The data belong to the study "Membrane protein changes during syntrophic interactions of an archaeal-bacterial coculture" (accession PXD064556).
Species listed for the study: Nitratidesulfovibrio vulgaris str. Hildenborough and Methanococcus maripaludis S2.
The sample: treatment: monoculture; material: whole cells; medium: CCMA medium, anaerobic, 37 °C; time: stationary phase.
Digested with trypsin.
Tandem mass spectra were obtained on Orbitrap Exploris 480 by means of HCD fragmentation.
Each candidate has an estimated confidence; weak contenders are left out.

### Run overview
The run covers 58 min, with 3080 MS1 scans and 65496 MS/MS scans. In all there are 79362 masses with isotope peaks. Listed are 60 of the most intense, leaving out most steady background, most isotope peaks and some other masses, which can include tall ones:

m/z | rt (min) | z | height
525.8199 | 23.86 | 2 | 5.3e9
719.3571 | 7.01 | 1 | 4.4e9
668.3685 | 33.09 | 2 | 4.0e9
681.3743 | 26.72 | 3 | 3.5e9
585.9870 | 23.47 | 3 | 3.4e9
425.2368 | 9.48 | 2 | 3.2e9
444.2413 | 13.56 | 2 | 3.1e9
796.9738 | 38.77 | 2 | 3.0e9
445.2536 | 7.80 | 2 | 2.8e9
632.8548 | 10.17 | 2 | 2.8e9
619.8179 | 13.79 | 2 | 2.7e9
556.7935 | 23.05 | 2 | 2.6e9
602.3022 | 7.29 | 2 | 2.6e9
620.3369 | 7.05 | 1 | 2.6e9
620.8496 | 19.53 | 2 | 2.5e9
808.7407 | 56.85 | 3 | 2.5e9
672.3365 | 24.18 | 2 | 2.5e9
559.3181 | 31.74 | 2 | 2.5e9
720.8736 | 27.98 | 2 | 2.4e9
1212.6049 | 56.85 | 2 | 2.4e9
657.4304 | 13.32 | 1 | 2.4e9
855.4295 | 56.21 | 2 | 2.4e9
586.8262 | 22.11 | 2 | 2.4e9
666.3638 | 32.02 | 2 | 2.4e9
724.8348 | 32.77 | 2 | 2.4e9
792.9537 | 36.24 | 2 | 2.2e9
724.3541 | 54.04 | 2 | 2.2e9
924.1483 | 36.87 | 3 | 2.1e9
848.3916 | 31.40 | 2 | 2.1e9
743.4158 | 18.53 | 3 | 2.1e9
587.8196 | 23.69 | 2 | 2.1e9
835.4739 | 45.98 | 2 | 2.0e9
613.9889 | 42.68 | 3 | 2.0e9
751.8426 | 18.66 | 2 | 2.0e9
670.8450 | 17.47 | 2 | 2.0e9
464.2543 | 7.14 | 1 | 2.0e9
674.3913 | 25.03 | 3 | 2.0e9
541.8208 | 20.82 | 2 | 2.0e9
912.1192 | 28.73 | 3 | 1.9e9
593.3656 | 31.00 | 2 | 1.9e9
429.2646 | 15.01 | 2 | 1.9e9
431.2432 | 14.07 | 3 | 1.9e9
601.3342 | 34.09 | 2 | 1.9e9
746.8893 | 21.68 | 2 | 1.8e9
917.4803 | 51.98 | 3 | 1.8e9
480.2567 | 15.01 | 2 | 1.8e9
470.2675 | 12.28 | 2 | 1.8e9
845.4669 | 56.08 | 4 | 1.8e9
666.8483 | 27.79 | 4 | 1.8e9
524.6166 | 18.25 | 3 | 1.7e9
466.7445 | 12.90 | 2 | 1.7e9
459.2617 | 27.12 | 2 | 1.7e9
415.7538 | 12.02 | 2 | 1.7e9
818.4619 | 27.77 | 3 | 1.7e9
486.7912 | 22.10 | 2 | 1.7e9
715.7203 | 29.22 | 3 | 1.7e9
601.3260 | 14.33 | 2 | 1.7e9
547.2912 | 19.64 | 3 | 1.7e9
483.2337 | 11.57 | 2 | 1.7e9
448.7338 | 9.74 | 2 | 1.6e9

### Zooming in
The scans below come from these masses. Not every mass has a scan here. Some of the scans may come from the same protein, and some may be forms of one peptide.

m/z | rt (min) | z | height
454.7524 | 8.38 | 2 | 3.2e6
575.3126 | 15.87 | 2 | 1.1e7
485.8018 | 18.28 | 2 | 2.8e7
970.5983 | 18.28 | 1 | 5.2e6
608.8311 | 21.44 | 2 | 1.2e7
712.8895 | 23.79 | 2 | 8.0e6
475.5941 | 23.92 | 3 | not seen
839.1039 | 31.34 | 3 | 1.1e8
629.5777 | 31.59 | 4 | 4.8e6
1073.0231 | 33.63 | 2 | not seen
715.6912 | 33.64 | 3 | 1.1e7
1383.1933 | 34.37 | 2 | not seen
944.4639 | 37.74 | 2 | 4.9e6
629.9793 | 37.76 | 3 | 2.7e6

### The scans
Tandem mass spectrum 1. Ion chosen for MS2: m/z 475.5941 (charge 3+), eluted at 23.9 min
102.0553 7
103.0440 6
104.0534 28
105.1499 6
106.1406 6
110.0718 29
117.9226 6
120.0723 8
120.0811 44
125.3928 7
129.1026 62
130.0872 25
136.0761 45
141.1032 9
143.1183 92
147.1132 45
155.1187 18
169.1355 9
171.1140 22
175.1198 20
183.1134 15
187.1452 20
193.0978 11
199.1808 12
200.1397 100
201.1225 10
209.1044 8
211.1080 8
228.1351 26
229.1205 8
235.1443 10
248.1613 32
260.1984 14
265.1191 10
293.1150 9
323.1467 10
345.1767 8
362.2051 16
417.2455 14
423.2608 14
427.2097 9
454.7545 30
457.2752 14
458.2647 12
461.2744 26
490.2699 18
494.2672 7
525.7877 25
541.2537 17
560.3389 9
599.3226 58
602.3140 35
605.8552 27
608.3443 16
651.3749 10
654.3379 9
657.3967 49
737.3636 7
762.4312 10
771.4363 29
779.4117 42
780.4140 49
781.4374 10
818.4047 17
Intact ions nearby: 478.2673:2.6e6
Possible identities:
#1 NIFAAHNPVSNLK, probability 0.99
Annotation: 110.0718 = imm. H | 120.0811 = imm. F | 129.1026 = y(1)-H2O | 130.0872 = y(1)-NH3 | 147.1132 = y(1) | 200.1397 = a(2) | 211.1080 = b(2)-NH3 | 228.1351 = b(2) | 260.1984 = y(2) | 323.1467 = internal-AHN | 427.2097 = internal-FAAH | 454.7545 = y(8)^2 | 461.2744 = y(4) | 490.2699 = y(9)^2 | 525.7877 = y(10)^2 | 560.3389 = y(5) | 599.3226 = y(11)^2 | 654.3379 = b(6) | 657.3967 = y(6) | 771.4363 = y(7)

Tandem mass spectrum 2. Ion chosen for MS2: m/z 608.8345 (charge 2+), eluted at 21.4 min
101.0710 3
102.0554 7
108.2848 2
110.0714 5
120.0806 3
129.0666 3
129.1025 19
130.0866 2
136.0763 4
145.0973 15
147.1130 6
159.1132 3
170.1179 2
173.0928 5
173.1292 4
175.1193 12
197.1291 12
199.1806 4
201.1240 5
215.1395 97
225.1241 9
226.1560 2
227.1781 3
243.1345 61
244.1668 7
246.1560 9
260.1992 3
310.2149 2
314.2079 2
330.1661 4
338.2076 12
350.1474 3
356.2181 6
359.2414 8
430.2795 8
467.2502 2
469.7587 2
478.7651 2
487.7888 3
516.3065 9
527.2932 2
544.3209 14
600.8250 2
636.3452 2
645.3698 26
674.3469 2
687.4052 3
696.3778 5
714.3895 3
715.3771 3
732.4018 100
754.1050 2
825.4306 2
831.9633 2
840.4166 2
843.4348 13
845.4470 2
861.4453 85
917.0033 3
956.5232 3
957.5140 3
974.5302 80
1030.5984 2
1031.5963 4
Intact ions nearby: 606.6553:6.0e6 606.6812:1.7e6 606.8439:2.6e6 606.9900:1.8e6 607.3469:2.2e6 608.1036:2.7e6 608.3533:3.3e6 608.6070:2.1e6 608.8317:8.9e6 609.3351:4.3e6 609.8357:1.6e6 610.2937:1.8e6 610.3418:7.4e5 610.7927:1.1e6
Possible identities:
#1 EILESTNALAR, probability 0.50
#2 ELLESTNALAR, probability 0.50
Leucine and isoleucine cannot be told apart here.
Annotation, assuming the first: 102.0554 = a(1) | 175.1193 = y(1) | 199.1806 = internal-IL-CO | 215.1395 = a(2) | 225.1241 = b(2)-H2O | 227.1781 = internal-IL | 243.1345 = b(2) | 246.1560 = y(2) | 330.1661 = internal-LES | 338.2076 = b(3)-H2O | 356.2181 = b(3) | 359.2414 = y(3) | 430.2795 = y(4) | 467.2502 = b(4)-H2O | 478.7651 = y(9)-H2O^2 | 527.2932 = y(5)-NH3 | 544.3209 = y(5) | 645.3698 = y(6) | 714.3895 = y(7)-H2O | 715.3771 = y(7)-NH3 | 732.4018 = y(7) | 840.4166 = b(8)-H2O | 843.4348 = y(8)-H2O | 861.4453 = y(8) | 956.5232 = y(9)-H2O | 974.5302 = y(9)

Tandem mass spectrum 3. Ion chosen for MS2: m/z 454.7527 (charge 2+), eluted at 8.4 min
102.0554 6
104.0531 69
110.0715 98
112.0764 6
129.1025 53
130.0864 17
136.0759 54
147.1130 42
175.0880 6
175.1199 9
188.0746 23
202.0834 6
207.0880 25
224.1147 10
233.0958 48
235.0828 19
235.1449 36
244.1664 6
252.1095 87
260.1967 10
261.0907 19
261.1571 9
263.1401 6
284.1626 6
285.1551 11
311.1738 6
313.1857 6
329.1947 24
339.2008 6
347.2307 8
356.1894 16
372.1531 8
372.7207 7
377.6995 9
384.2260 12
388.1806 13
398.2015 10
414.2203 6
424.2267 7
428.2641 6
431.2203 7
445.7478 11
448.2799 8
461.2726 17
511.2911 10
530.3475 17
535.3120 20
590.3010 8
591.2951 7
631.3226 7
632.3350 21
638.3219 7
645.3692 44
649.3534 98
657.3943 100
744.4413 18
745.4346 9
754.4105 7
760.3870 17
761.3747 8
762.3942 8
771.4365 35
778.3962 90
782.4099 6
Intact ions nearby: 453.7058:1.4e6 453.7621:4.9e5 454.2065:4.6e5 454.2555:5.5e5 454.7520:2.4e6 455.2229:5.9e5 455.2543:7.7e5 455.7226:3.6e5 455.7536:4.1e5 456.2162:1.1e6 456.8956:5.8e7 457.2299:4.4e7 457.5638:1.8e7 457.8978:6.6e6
Relative to scan 1, the neutral mass is about 516.27 Da lighter. The peaks in common include scan 1's y(1), y(2), y(4), y(6) and y(7).
Possible identities:
#1 HNPVSNLK, probability 0.98
Annotation: 110.0715 = imm. H | 129.1025 = y(1)-H2O | 130.0864 = y(1)-NH3 | 147.1130 = y(1) | 224.1147 = a(2) | 235.0828 = b(2)-NH3 | 252.1095 = b(2) | 260.1967 = y(2) | 284.1626 = internal-PVS | 311.1738 = internal-NPV | 398.2015 = internal-NPVS | 445.7478 = parent-H2O^2 | 461.2726 = y(4) | 511.2911 = internal-PVSNL | 657.3943 = y(6) | 754.4105 = y(7)-NH3 | 762.3942 = b(7) | 771.4365 = y(7)

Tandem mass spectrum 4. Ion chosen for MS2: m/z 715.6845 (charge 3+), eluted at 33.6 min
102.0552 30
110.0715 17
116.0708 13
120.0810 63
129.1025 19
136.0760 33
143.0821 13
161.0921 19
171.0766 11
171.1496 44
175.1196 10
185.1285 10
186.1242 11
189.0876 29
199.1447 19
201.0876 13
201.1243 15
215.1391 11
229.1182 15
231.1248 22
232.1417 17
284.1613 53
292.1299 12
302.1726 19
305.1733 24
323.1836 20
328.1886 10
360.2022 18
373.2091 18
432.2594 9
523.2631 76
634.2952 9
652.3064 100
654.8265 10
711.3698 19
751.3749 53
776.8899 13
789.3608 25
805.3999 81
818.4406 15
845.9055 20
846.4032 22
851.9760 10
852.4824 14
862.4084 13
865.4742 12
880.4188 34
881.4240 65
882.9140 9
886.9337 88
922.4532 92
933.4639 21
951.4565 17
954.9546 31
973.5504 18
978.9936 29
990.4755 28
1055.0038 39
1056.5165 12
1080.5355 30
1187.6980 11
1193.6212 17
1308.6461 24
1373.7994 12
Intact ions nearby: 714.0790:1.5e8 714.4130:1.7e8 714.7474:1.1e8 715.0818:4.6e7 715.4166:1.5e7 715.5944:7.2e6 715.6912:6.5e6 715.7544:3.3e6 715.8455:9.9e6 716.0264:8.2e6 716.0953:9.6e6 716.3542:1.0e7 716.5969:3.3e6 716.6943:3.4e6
Possible identities:
#1 STIAYGMIDLFDEEKREK, probability 0.90
Annotation: 102.0552 = imm. E | 120.0810 = imm. F | 129.1025 = y(1)-H2O | 136.0760 = imm. Y | 161.0921 = a(2) | 171.0766 = b(2)-H2O | 185.1285 = internal-IA | 189.0876 = b(2) | 201.1243 = internal-ID-CO | 215.1391 = internal-TI | 229.1182 = internal-ID | 284.1613 = b(3)-H2O | 292.1299 = internal-AYG | 302.1726 = b(3) | 373.2091 = b(4) | 432.2594 = y(3) | 654.8265 = y(10)^2 | 711.3698 = y(11)^2 | 776.8899 = y(12)^2 | 805.3999 = y(13)^2 | 818.4406 = y(6) | 886.9337 = y(14)^2 | 922.4532 = y(15)^2 | 933.4639 = y(7) | 978.9936 = y(16)^2 | 1080.5355 = y(8) | 1193.6212 = y(9) | 1308.6461 = y(10)

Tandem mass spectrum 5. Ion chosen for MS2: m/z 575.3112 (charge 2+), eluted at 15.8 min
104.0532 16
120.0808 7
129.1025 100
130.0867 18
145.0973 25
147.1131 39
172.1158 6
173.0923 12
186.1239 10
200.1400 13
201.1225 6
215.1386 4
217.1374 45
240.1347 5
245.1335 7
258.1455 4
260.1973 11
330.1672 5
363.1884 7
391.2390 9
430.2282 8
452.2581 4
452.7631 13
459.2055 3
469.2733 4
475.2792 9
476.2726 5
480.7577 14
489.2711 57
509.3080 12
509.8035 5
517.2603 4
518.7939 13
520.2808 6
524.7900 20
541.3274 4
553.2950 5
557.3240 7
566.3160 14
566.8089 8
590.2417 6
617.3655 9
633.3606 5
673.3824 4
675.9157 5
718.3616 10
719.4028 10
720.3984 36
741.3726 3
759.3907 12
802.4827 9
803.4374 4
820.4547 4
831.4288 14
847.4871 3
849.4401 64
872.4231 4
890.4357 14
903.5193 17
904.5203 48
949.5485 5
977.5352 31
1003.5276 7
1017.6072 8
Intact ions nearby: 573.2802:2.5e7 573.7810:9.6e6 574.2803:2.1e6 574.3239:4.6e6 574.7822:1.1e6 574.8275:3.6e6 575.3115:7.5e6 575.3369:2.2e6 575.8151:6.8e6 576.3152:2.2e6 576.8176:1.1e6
Possible identities:
#1 TAKESLEMIK, probability 0.90
Annotation: 104.0532 = imm. M | 129.1025 = y(1)-H2O | 130.0867 = y(1)-NH3 | 145.0973 = a(2) | 147.1131 = y(1) | 173.0923 = b(2) | 200.1400 = internal-AK | 201.1225 = internal-SL | 217.1374 = internal-MI-CO | 240.1347 = internal-KE-H2O | 245.1335 = internal-MI | 258.1455 = internal-KE | 260.1973 = y(2) | 330.1672 = internal-ESL | 391.2390 = y(3) | 430.2282 = b(4) | 480.7577 = y(8)-NH3^2 | 489.2711 = y(8)^2 | 517.2603 = b(5) | 520.2808 = y(4) | 524.7900 = y(9)^2 | 633.3606 = y(5) | 720.3984 = y(6) | 741.3726 = b(7)-H2O | 759.3907 = b(7) | 831.4288 = y(7)-H2O | 849.4401 = y(7) | 872.4231 = b(8)-H2O | 890.4357 = b(8) | 977.5352 = y(8)

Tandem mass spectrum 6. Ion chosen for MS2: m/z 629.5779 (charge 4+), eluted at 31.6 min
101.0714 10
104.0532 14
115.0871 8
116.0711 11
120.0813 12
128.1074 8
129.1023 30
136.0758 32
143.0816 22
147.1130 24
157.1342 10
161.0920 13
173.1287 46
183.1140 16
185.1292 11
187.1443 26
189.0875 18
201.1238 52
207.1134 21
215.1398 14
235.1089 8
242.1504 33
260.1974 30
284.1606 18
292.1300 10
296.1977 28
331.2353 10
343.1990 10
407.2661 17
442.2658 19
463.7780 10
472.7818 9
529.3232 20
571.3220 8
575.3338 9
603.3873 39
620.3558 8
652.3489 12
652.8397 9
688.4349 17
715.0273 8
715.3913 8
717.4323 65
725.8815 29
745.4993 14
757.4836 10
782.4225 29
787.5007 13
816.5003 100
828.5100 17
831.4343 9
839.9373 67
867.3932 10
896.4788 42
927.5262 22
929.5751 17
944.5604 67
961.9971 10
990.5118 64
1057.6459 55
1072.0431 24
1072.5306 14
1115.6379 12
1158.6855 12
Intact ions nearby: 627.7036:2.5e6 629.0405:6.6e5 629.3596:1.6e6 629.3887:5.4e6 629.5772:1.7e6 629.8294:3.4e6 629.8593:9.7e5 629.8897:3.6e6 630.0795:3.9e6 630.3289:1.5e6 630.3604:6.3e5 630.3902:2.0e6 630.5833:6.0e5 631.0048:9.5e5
Relative to scan 4, the neutral mass is about 370.25 Da heavier. Shared peaks include scan 4's b(2). Shifted by that mass, divided by the ion's charge: that scan's y(10)^2 to 839.9373 (y(13)^2 here), y(11)^2 to 896.4788 (y(14)^2 here), y(12)^2 to 961.9971 (y(15)^2 here), y(13)^2 to 990.5118 (y(16)^2 here), y(14)^2 to 1072.0431 (y(17)^2 here).
Possible identities:
#1 STIAYGMIDLFDEEKREKELK, probability 0.99
Annotation: 104.0532 = imm. M | 120.0813 = imm. F | 129.1023 = y(1)-H2O | 136.0758 = imm. Y | 147.1130 = y(1) | 161.0920 = a(2) | 189.0875 = b(2) | 260.1974 = y(2) | 284.1606 = b(3)-H2O | 292.1300 = internal-AYG | 652.3489 = y(10)^2 | 715.0273 = y(17)^3 | 725.8815 = y(11)^2 | 782.4225 = y(12)^2 | 839.9373 = y(13)^2 | 896.4788 = y(14)^2 | 961.9971 = y(15)^2 | 990.5118 = y(16)^2 | 1072.0431 = y(17)^2
Another precursor seems to contribute: VTLQVNPVFIK, charge 2, m/z 629.38; its peaks: 201.1238 = b(2) | 407.2661 = y(3) | 442.2658 = b(4) | 603.3873 = y(5) | 717.4323 = y(6) | 816.5003 = y(7) | 944.5604 = y(8) | 1057.6459 = y(9) | 1158.6855 = y(10)

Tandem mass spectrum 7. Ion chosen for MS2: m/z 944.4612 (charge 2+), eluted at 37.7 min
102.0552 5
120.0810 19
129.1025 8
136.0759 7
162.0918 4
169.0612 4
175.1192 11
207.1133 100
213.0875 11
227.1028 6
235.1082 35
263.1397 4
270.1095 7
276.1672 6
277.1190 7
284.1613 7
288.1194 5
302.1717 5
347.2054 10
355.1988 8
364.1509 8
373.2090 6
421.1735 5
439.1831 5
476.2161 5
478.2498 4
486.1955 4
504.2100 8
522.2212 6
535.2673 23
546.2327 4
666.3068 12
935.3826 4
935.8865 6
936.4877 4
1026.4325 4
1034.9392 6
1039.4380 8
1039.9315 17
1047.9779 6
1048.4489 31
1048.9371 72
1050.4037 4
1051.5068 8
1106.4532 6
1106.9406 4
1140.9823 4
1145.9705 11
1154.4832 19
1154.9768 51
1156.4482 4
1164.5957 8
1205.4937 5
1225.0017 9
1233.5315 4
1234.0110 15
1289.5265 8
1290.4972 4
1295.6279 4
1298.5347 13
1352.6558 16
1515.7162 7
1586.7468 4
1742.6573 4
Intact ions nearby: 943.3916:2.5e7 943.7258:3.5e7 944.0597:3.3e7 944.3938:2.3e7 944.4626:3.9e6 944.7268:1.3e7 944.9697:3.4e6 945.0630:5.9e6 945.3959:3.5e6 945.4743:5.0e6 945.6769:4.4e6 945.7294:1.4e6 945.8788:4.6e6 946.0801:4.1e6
Relative to scan 4, the neutral mass is about 257.12 Da lighter. The peaks in common include that scan's b(3) and b(4). Shifted by that mass: scan 4's y(9) to 936.4877 (y(7) here), y(10) to 1051.5068 (y(8) here).
Possible identities:
#1 STIAYGMIDLFDEEKR, probability 0.99
Annotation: 102.0552 = imm. E | 120.0810 = imm. F | 136.0759 = imm. Y | 175.1192 = y(1) | 284.1613 = b(3)-H2O | 302.1717 = b(3) | 355.1988 = b(4)-H2O | 373.2090 = b(4) | 936.4877 = y(7) | 1051.5068 = y(8) | 1164.5957 = y(9) | 1295.6279 = y(10) | 1352.6558 = y(11) | 1515.7162 = y(12) | 1586.7468 = y(13)

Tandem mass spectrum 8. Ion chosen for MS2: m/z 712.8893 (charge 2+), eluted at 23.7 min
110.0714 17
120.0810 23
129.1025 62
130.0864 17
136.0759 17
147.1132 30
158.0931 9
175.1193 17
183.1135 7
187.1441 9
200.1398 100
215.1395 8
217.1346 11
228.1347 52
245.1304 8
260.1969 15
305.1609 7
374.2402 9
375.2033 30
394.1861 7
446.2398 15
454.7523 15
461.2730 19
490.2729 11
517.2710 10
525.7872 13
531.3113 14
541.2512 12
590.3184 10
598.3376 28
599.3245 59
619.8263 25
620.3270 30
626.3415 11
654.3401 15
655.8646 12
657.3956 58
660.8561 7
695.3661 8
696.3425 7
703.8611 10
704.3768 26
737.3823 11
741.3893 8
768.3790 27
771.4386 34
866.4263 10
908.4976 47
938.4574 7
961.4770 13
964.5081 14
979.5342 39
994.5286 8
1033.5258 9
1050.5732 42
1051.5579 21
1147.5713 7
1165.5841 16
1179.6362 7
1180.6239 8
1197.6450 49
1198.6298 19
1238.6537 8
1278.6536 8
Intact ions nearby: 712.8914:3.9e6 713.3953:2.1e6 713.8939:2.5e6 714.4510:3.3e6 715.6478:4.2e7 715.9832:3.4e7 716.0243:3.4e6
Same neutral mass as scan 1, at another charge and at about the same time. The peaks in common include that scan's y(2), y(4), y(6), y(7), y(8)^2, y(9)^2, y(10)^2 and y(11)^2.
Possible identities:
#1 NIFAAHNPVSNLK, probability 0.99
Annotation: 110.0714 = imm. H | 120.0810 = imm. F | 129.1025 = y(1)-H2O | 130.0864 = y(1)-NH3 | 147.1132 = y(1) | 200.1398 = a(2) | 228.1347 = b(2) | 260.1969 = y(2) | 374.2402 = y(3) | 375.2033 = b(3) | 394.1861 = internal-AAHN | 446.2398 = b(4) | 454.7523 = y(8)^2 | 461.2730 = y(4) | 490.2729 = y(9)^2 | 517.2710 = b(5) | 525.7872 = y(10)^2 | 590.3184 = y(11)-H2O^2 | 599.3245 = y(11)^2 | 626.3415 = a(6) | 654.3401 = b(6) | 655.8646 = y(12)^2 | 657.3956 = y(6) | 704.3768 = parent-NH3^2 | 768.3790 = b(7) | 771.4386 = y(7) | 908.4976 = y(8) | 964.5081 = b(9) | 979.5342 = y(9) | 1033.5258 = b(10)-H2O | 1050.5732 = y(10) | 1147.5713 = b(11)-H2O | 1165.5841 = b(11) | 1179.6362 = y(11)-H2O | 1180.6239 = y(11)-NH3 | 1197.6450 = y(11) | 1278.6536 = b(12)

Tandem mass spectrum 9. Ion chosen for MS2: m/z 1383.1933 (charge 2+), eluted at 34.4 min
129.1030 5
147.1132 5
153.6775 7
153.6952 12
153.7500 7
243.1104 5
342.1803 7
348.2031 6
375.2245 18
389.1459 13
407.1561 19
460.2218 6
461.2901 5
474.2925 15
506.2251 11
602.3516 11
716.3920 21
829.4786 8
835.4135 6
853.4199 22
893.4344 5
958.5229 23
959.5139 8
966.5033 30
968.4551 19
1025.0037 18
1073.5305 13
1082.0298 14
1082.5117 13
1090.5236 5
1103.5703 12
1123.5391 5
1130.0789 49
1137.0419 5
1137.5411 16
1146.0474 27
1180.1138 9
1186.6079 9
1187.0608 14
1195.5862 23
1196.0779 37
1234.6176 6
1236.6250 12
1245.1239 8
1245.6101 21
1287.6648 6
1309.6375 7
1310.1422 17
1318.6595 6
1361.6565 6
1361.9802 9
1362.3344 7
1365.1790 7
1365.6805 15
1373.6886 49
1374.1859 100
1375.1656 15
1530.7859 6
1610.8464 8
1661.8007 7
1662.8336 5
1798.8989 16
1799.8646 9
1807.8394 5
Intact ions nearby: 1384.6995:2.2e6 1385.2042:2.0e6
Possible identities:
#1 EYNVPIHIHMNETLDEINQVVEK via the M+1 peak, probability 0.99
Annotation: 129.1030 = y(1)-H2O | 147.1132 = y(1) | 243.1104 = internal-NQ | 342.1803 = internal-NQV | 348.2031 = internal-PIH | 375.2245 = y(3) | 389.1459 = b(3)-H2O | 407.1561 = b(3) | 461.2901 = internal-PIHI | 474.2925 = y(4) | 506.2251 = b(4) | 602.3516 = y(5) | 716.3920 = y(6) | 829.4786 = y(7) | 835.4135 = b(7)-H2O | 853.4199 = b(7) | 958.5229 = y(8) | 966.5033 = b(8) | 968.4551 = b(16)^2 | 1025.0037 = b(17)^2 | 1073.5305 = y(9) | 1082.0298 = b(18)^2 | 1103.5703 = b(9) | 1130.0789 = y(19)^2 | 1137.0419 = b(19)-H2O^2 | 1137.5411 = b(19)-NH3^2 | 1146.0474 = b(19)^2 | 1186.6079 = y(10) | 1187.0608 = b(20)-NH3^2 | 1195.5862 = b(20)^2 | 1196.0779 = b(20)^2 isotope | 1234.6176 = b(10) | 1236.6250 = y(21)^2 | 1245.1239 = b(21)^2 | 1287.6648 = y(11) | 1309.6375 = b(22)^2 | 1310.1422 = b(22)^2 isotope | 1373.6886 = parent-H2O^2 | 1374.1859 = parent-NH3^2 | 1530.7859 = y(13) | 1661.8007 = y(14) | 1798.8989 = y(15)

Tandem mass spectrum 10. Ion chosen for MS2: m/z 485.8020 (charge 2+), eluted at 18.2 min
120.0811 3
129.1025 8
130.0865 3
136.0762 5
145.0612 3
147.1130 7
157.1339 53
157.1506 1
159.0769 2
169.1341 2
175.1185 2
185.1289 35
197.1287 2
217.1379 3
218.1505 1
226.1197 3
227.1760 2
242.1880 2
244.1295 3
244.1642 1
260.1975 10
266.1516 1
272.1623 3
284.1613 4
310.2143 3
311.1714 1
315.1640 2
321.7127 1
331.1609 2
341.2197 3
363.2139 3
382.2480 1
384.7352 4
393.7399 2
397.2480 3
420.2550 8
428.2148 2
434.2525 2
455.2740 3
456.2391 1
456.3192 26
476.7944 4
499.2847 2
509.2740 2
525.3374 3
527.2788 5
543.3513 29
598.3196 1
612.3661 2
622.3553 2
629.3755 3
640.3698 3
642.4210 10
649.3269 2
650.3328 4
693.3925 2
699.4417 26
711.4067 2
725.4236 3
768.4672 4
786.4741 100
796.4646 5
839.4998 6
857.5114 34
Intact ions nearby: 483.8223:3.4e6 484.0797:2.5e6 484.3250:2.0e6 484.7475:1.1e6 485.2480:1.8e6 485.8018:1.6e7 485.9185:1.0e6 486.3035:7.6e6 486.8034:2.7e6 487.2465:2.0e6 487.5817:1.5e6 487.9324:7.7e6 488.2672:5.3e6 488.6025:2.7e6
Possible identities:
#1 LASGVSPVLK, probability 0.99
Annotation: 129.1025 = y(1)-H2O | 130.0865 = y(1)-NH3 | 145.0612 = internal-SG | 147.1130 = y(1) | 157.1339 = a(2) | 159.0769 = internal-AS | 169.1341 = internal-PV-CO | 185.1289 = b(2) | 197.1287 = internal-PV | 226.1197 = internal-SGV-H2O | 242.1880 = y(2)-H2O | 244.1295 = internal-SGV | 244.1642 = a(3) | 260.1975 = y(2) | 266.1516 = internal-VSP-H2O | 272.1623 = b(3) | 284.1613 = internal-VSP | 310.2143 = internal-PVL | 311.1714 = b(4)-H2O | 321.7127 = y(6)^2 | 331.1609 = internal-SGVS | 341.2197 = y(7)-H2O^2 | 384.7352 = y(8)-H2O^2 | 393.7399 = y(8)^2 | 397.2480 = internal-SPVL | 420.2550 = y(9)-H2O^2 | 456.3192 = y(4) | 476.7944 = parent-H2O^2 | 525.3374 = y(5)-H2O | 543.3513 = y(5) | 642.4210 = y(6) | 693.3925 = b(8)-H2O | 699.4417 = y(7) | 711.4067 = b(8) | 768.4672 = y(8)-H2O | 786.4741 = y(8) | 839.4998 = y(9)-H2O | 857.5114 = y(9)

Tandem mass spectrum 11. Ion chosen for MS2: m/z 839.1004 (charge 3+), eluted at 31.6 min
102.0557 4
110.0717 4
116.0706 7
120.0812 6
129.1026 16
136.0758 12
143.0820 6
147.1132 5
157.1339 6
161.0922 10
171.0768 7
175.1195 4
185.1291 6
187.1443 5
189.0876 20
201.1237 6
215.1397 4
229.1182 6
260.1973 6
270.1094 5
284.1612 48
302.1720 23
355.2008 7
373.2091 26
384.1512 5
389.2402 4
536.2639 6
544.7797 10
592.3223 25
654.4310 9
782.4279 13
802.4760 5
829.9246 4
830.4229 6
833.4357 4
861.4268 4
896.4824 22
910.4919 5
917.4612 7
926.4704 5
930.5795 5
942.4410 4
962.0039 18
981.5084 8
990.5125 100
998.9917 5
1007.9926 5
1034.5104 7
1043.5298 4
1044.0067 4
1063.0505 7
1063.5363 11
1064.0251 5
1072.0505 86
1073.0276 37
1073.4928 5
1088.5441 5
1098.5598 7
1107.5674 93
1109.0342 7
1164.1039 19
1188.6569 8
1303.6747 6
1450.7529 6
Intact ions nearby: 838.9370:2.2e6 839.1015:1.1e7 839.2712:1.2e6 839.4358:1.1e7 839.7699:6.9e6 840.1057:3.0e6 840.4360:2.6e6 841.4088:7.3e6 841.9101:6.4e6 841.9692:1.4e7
Same neutral mass as scan 6, at another charge and at about the same time. Shared peaks include that scan's b(2), y(1), y(2), y(12)^2, y(14)^2, y(15)^2, y(16)^2 and y(17)^2.
Possible identities:
#1 STIAYGMIDLFDEEKREKELK, probability 0.99
Annotation: 102.0557 = imm. E | 120.0812 = imm. F | 129.1026 = y(1)-H2O | 136.0758 = imm. Y | 147.1132 = y(1) | 157.1339 = internal-IA-CO | 161.0922 = a(2) | 171.0768 = b(2)-H2O | 185.1291 = internal-IA | 187.1443 = internal-TI-CO | 189.0876 = b(2) | 201.1237 = internal-ID-CO | 215.1397 = internal-TI | 229.1182 = internal-ID | 260.1973 = y(2) | 284.1612 = b(3)-H2O | 302.1720 = b(3) | 355.2008 = b(4)-H2O | 373.2091 = b(4) | 389.2402 = y(3) | 536.2639 = b(5) | 782.4279 = y(12)^2 | 802.4760 = y(6) | 833.4357 = parent-NH3^3 | 896.4824 = y(14)^2 | 930.5795 = y(7) | 962.0039 = y(15)^2 | 981.5084 = y(16)-H2O^2 | 990.5125 = y(16)^2 | 1063.0505 = y(17)-H2O^2 | 1063.5363 = y(17)-NH3^2 | 1064.0251 = b(18)^2 | 1072.0505 = y(17)^2 | 1098.5598 = y(18)-H2O^2 | 1107.5674 = y(18)^2 | 1164.1039 = y(19)^2 | 1188.6569 = y(9) | 1303.6747 = y(10) | 1450.7529 = y(11)

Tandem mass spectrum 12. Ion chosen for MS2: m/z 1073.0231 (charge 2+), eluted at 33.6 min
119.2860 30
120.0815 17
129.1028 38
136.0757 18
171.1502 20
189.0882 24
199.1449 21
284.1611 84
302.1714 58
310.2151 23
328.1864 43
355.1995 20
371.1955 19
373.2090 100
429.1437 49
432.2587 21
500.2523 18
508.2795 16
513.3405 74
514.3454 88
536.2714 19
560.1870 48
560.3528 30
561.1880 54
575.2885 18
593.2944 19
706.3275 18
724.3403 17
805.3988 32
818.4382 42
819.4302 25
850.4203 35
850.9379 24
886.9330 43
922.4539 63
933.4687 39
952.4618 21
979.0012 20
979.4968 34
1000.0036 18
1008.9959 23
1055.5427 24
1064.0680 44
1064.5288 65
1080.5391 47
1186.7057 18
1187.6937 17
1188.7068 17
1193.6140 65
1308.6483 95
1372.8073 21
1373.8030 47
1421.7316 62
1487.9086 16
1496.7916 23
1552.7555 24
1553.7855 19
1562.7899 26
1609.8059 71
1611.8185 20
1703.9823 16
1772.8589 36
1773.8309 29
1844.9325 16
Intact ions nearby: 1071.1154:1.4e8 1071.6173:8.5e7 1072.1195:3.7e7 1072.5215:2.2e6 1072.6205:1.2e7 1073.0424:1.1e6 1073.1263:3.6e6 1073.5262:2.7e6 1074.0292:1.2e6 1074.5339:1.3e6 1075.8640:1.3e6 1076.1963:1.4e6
The same neutral mass as scan 4, in a different charge state and at about the same time. The peaks in common include scan 4's y(7), y(8), y(9), y(10), y(13)^2, y(14)^2, y(15)^2 and y(16)^2.
Possible identities:
#1 STIAYGMIDLFDEEKREK, probability 0.90
Annotation: 120.0815 = imm. F | 129.1028 = y(1)-H2O | 136.0757 = imm. Y | 189.0882 = b(2) | 284.1611 = b(3)-H2O | 302.1714 = b(3) | 355.1995 = b(4)-H2O | 373.2090 = b(4) | 432.2587 = y(3) | 508.2795 = a(5) | 536.2714 = b(5) | 560.3528 = y(4) | 575.2885 = b(6)-H2O | 593.2944 = b(6) | 706.3275 = b(7)-H2O | 724.3403 = b(7) | 805.3988 = y(13)^2 | 818.4382 = y(6) | 886.9330 = y(14)^2 | 922.4539 = y(15)^2 | 933.4687 = y(7) | 952.4618 = b(9) | 979.0012 = y(16)^2 | 979.4968 = y(16)^2 isotope | 1064.5288 = parent-NH3^2 | 1080.5391 = y(8) | 1193.6140 = y(9) | 1308.6483 = y(10) | 1421.7316 = y(11) | 1552.7555 = y(12) | 1609.8059 = y(13) | 1772.8589 = y(14)

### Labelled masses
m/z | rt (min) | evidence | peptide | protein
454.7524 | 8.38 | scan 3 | HNPVSNLK | dadD
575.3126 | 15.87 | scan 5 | TAKESLEMIK | dadD
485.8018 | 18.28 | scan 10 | LASGVSPVLK | dadD
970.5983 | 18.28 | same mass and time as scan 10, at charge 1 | LASGVSPVLK | dadD
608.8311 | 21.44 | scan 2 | EILESTNALAR (I or L uncertain) | dadD
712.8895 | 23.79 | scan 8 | NIFAAHNPVSNLK | dadD
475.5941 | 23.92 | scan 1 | NIFAAHNPVSNLK | dadD
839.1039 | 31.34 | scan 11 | STIAYGMIDLFDEEKREKELK | dadD
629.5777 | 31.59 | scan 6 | STIAYGMIDLFDEEKREKELK | dadD
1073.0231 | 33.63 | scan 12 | STIAYGMIDLFDEEKREK | dadD
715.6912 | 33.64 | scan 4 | STIAYGMIDLFDEEKREK | dadD
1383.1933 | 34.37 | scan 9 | EYNVPIHIHMNETLDEINQVVEK via the M+1 peak | dadD
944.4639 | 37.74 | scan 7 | STIAYGMIDLFDEEKR | dadD
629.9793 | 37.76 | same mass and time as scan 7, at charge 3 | STIAYGMIDLFDEEKR | dadD

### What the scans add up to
- Scans 1, 2, 3, 4, 5, 6, 7, 8, 9, 10, 11 and 12: 9 peptides of 5'-deoxyadenosine deaminase (dadD, Q6LX61). These scans cover residues 134-164, 186-219 and 259-281 of its 422 residues.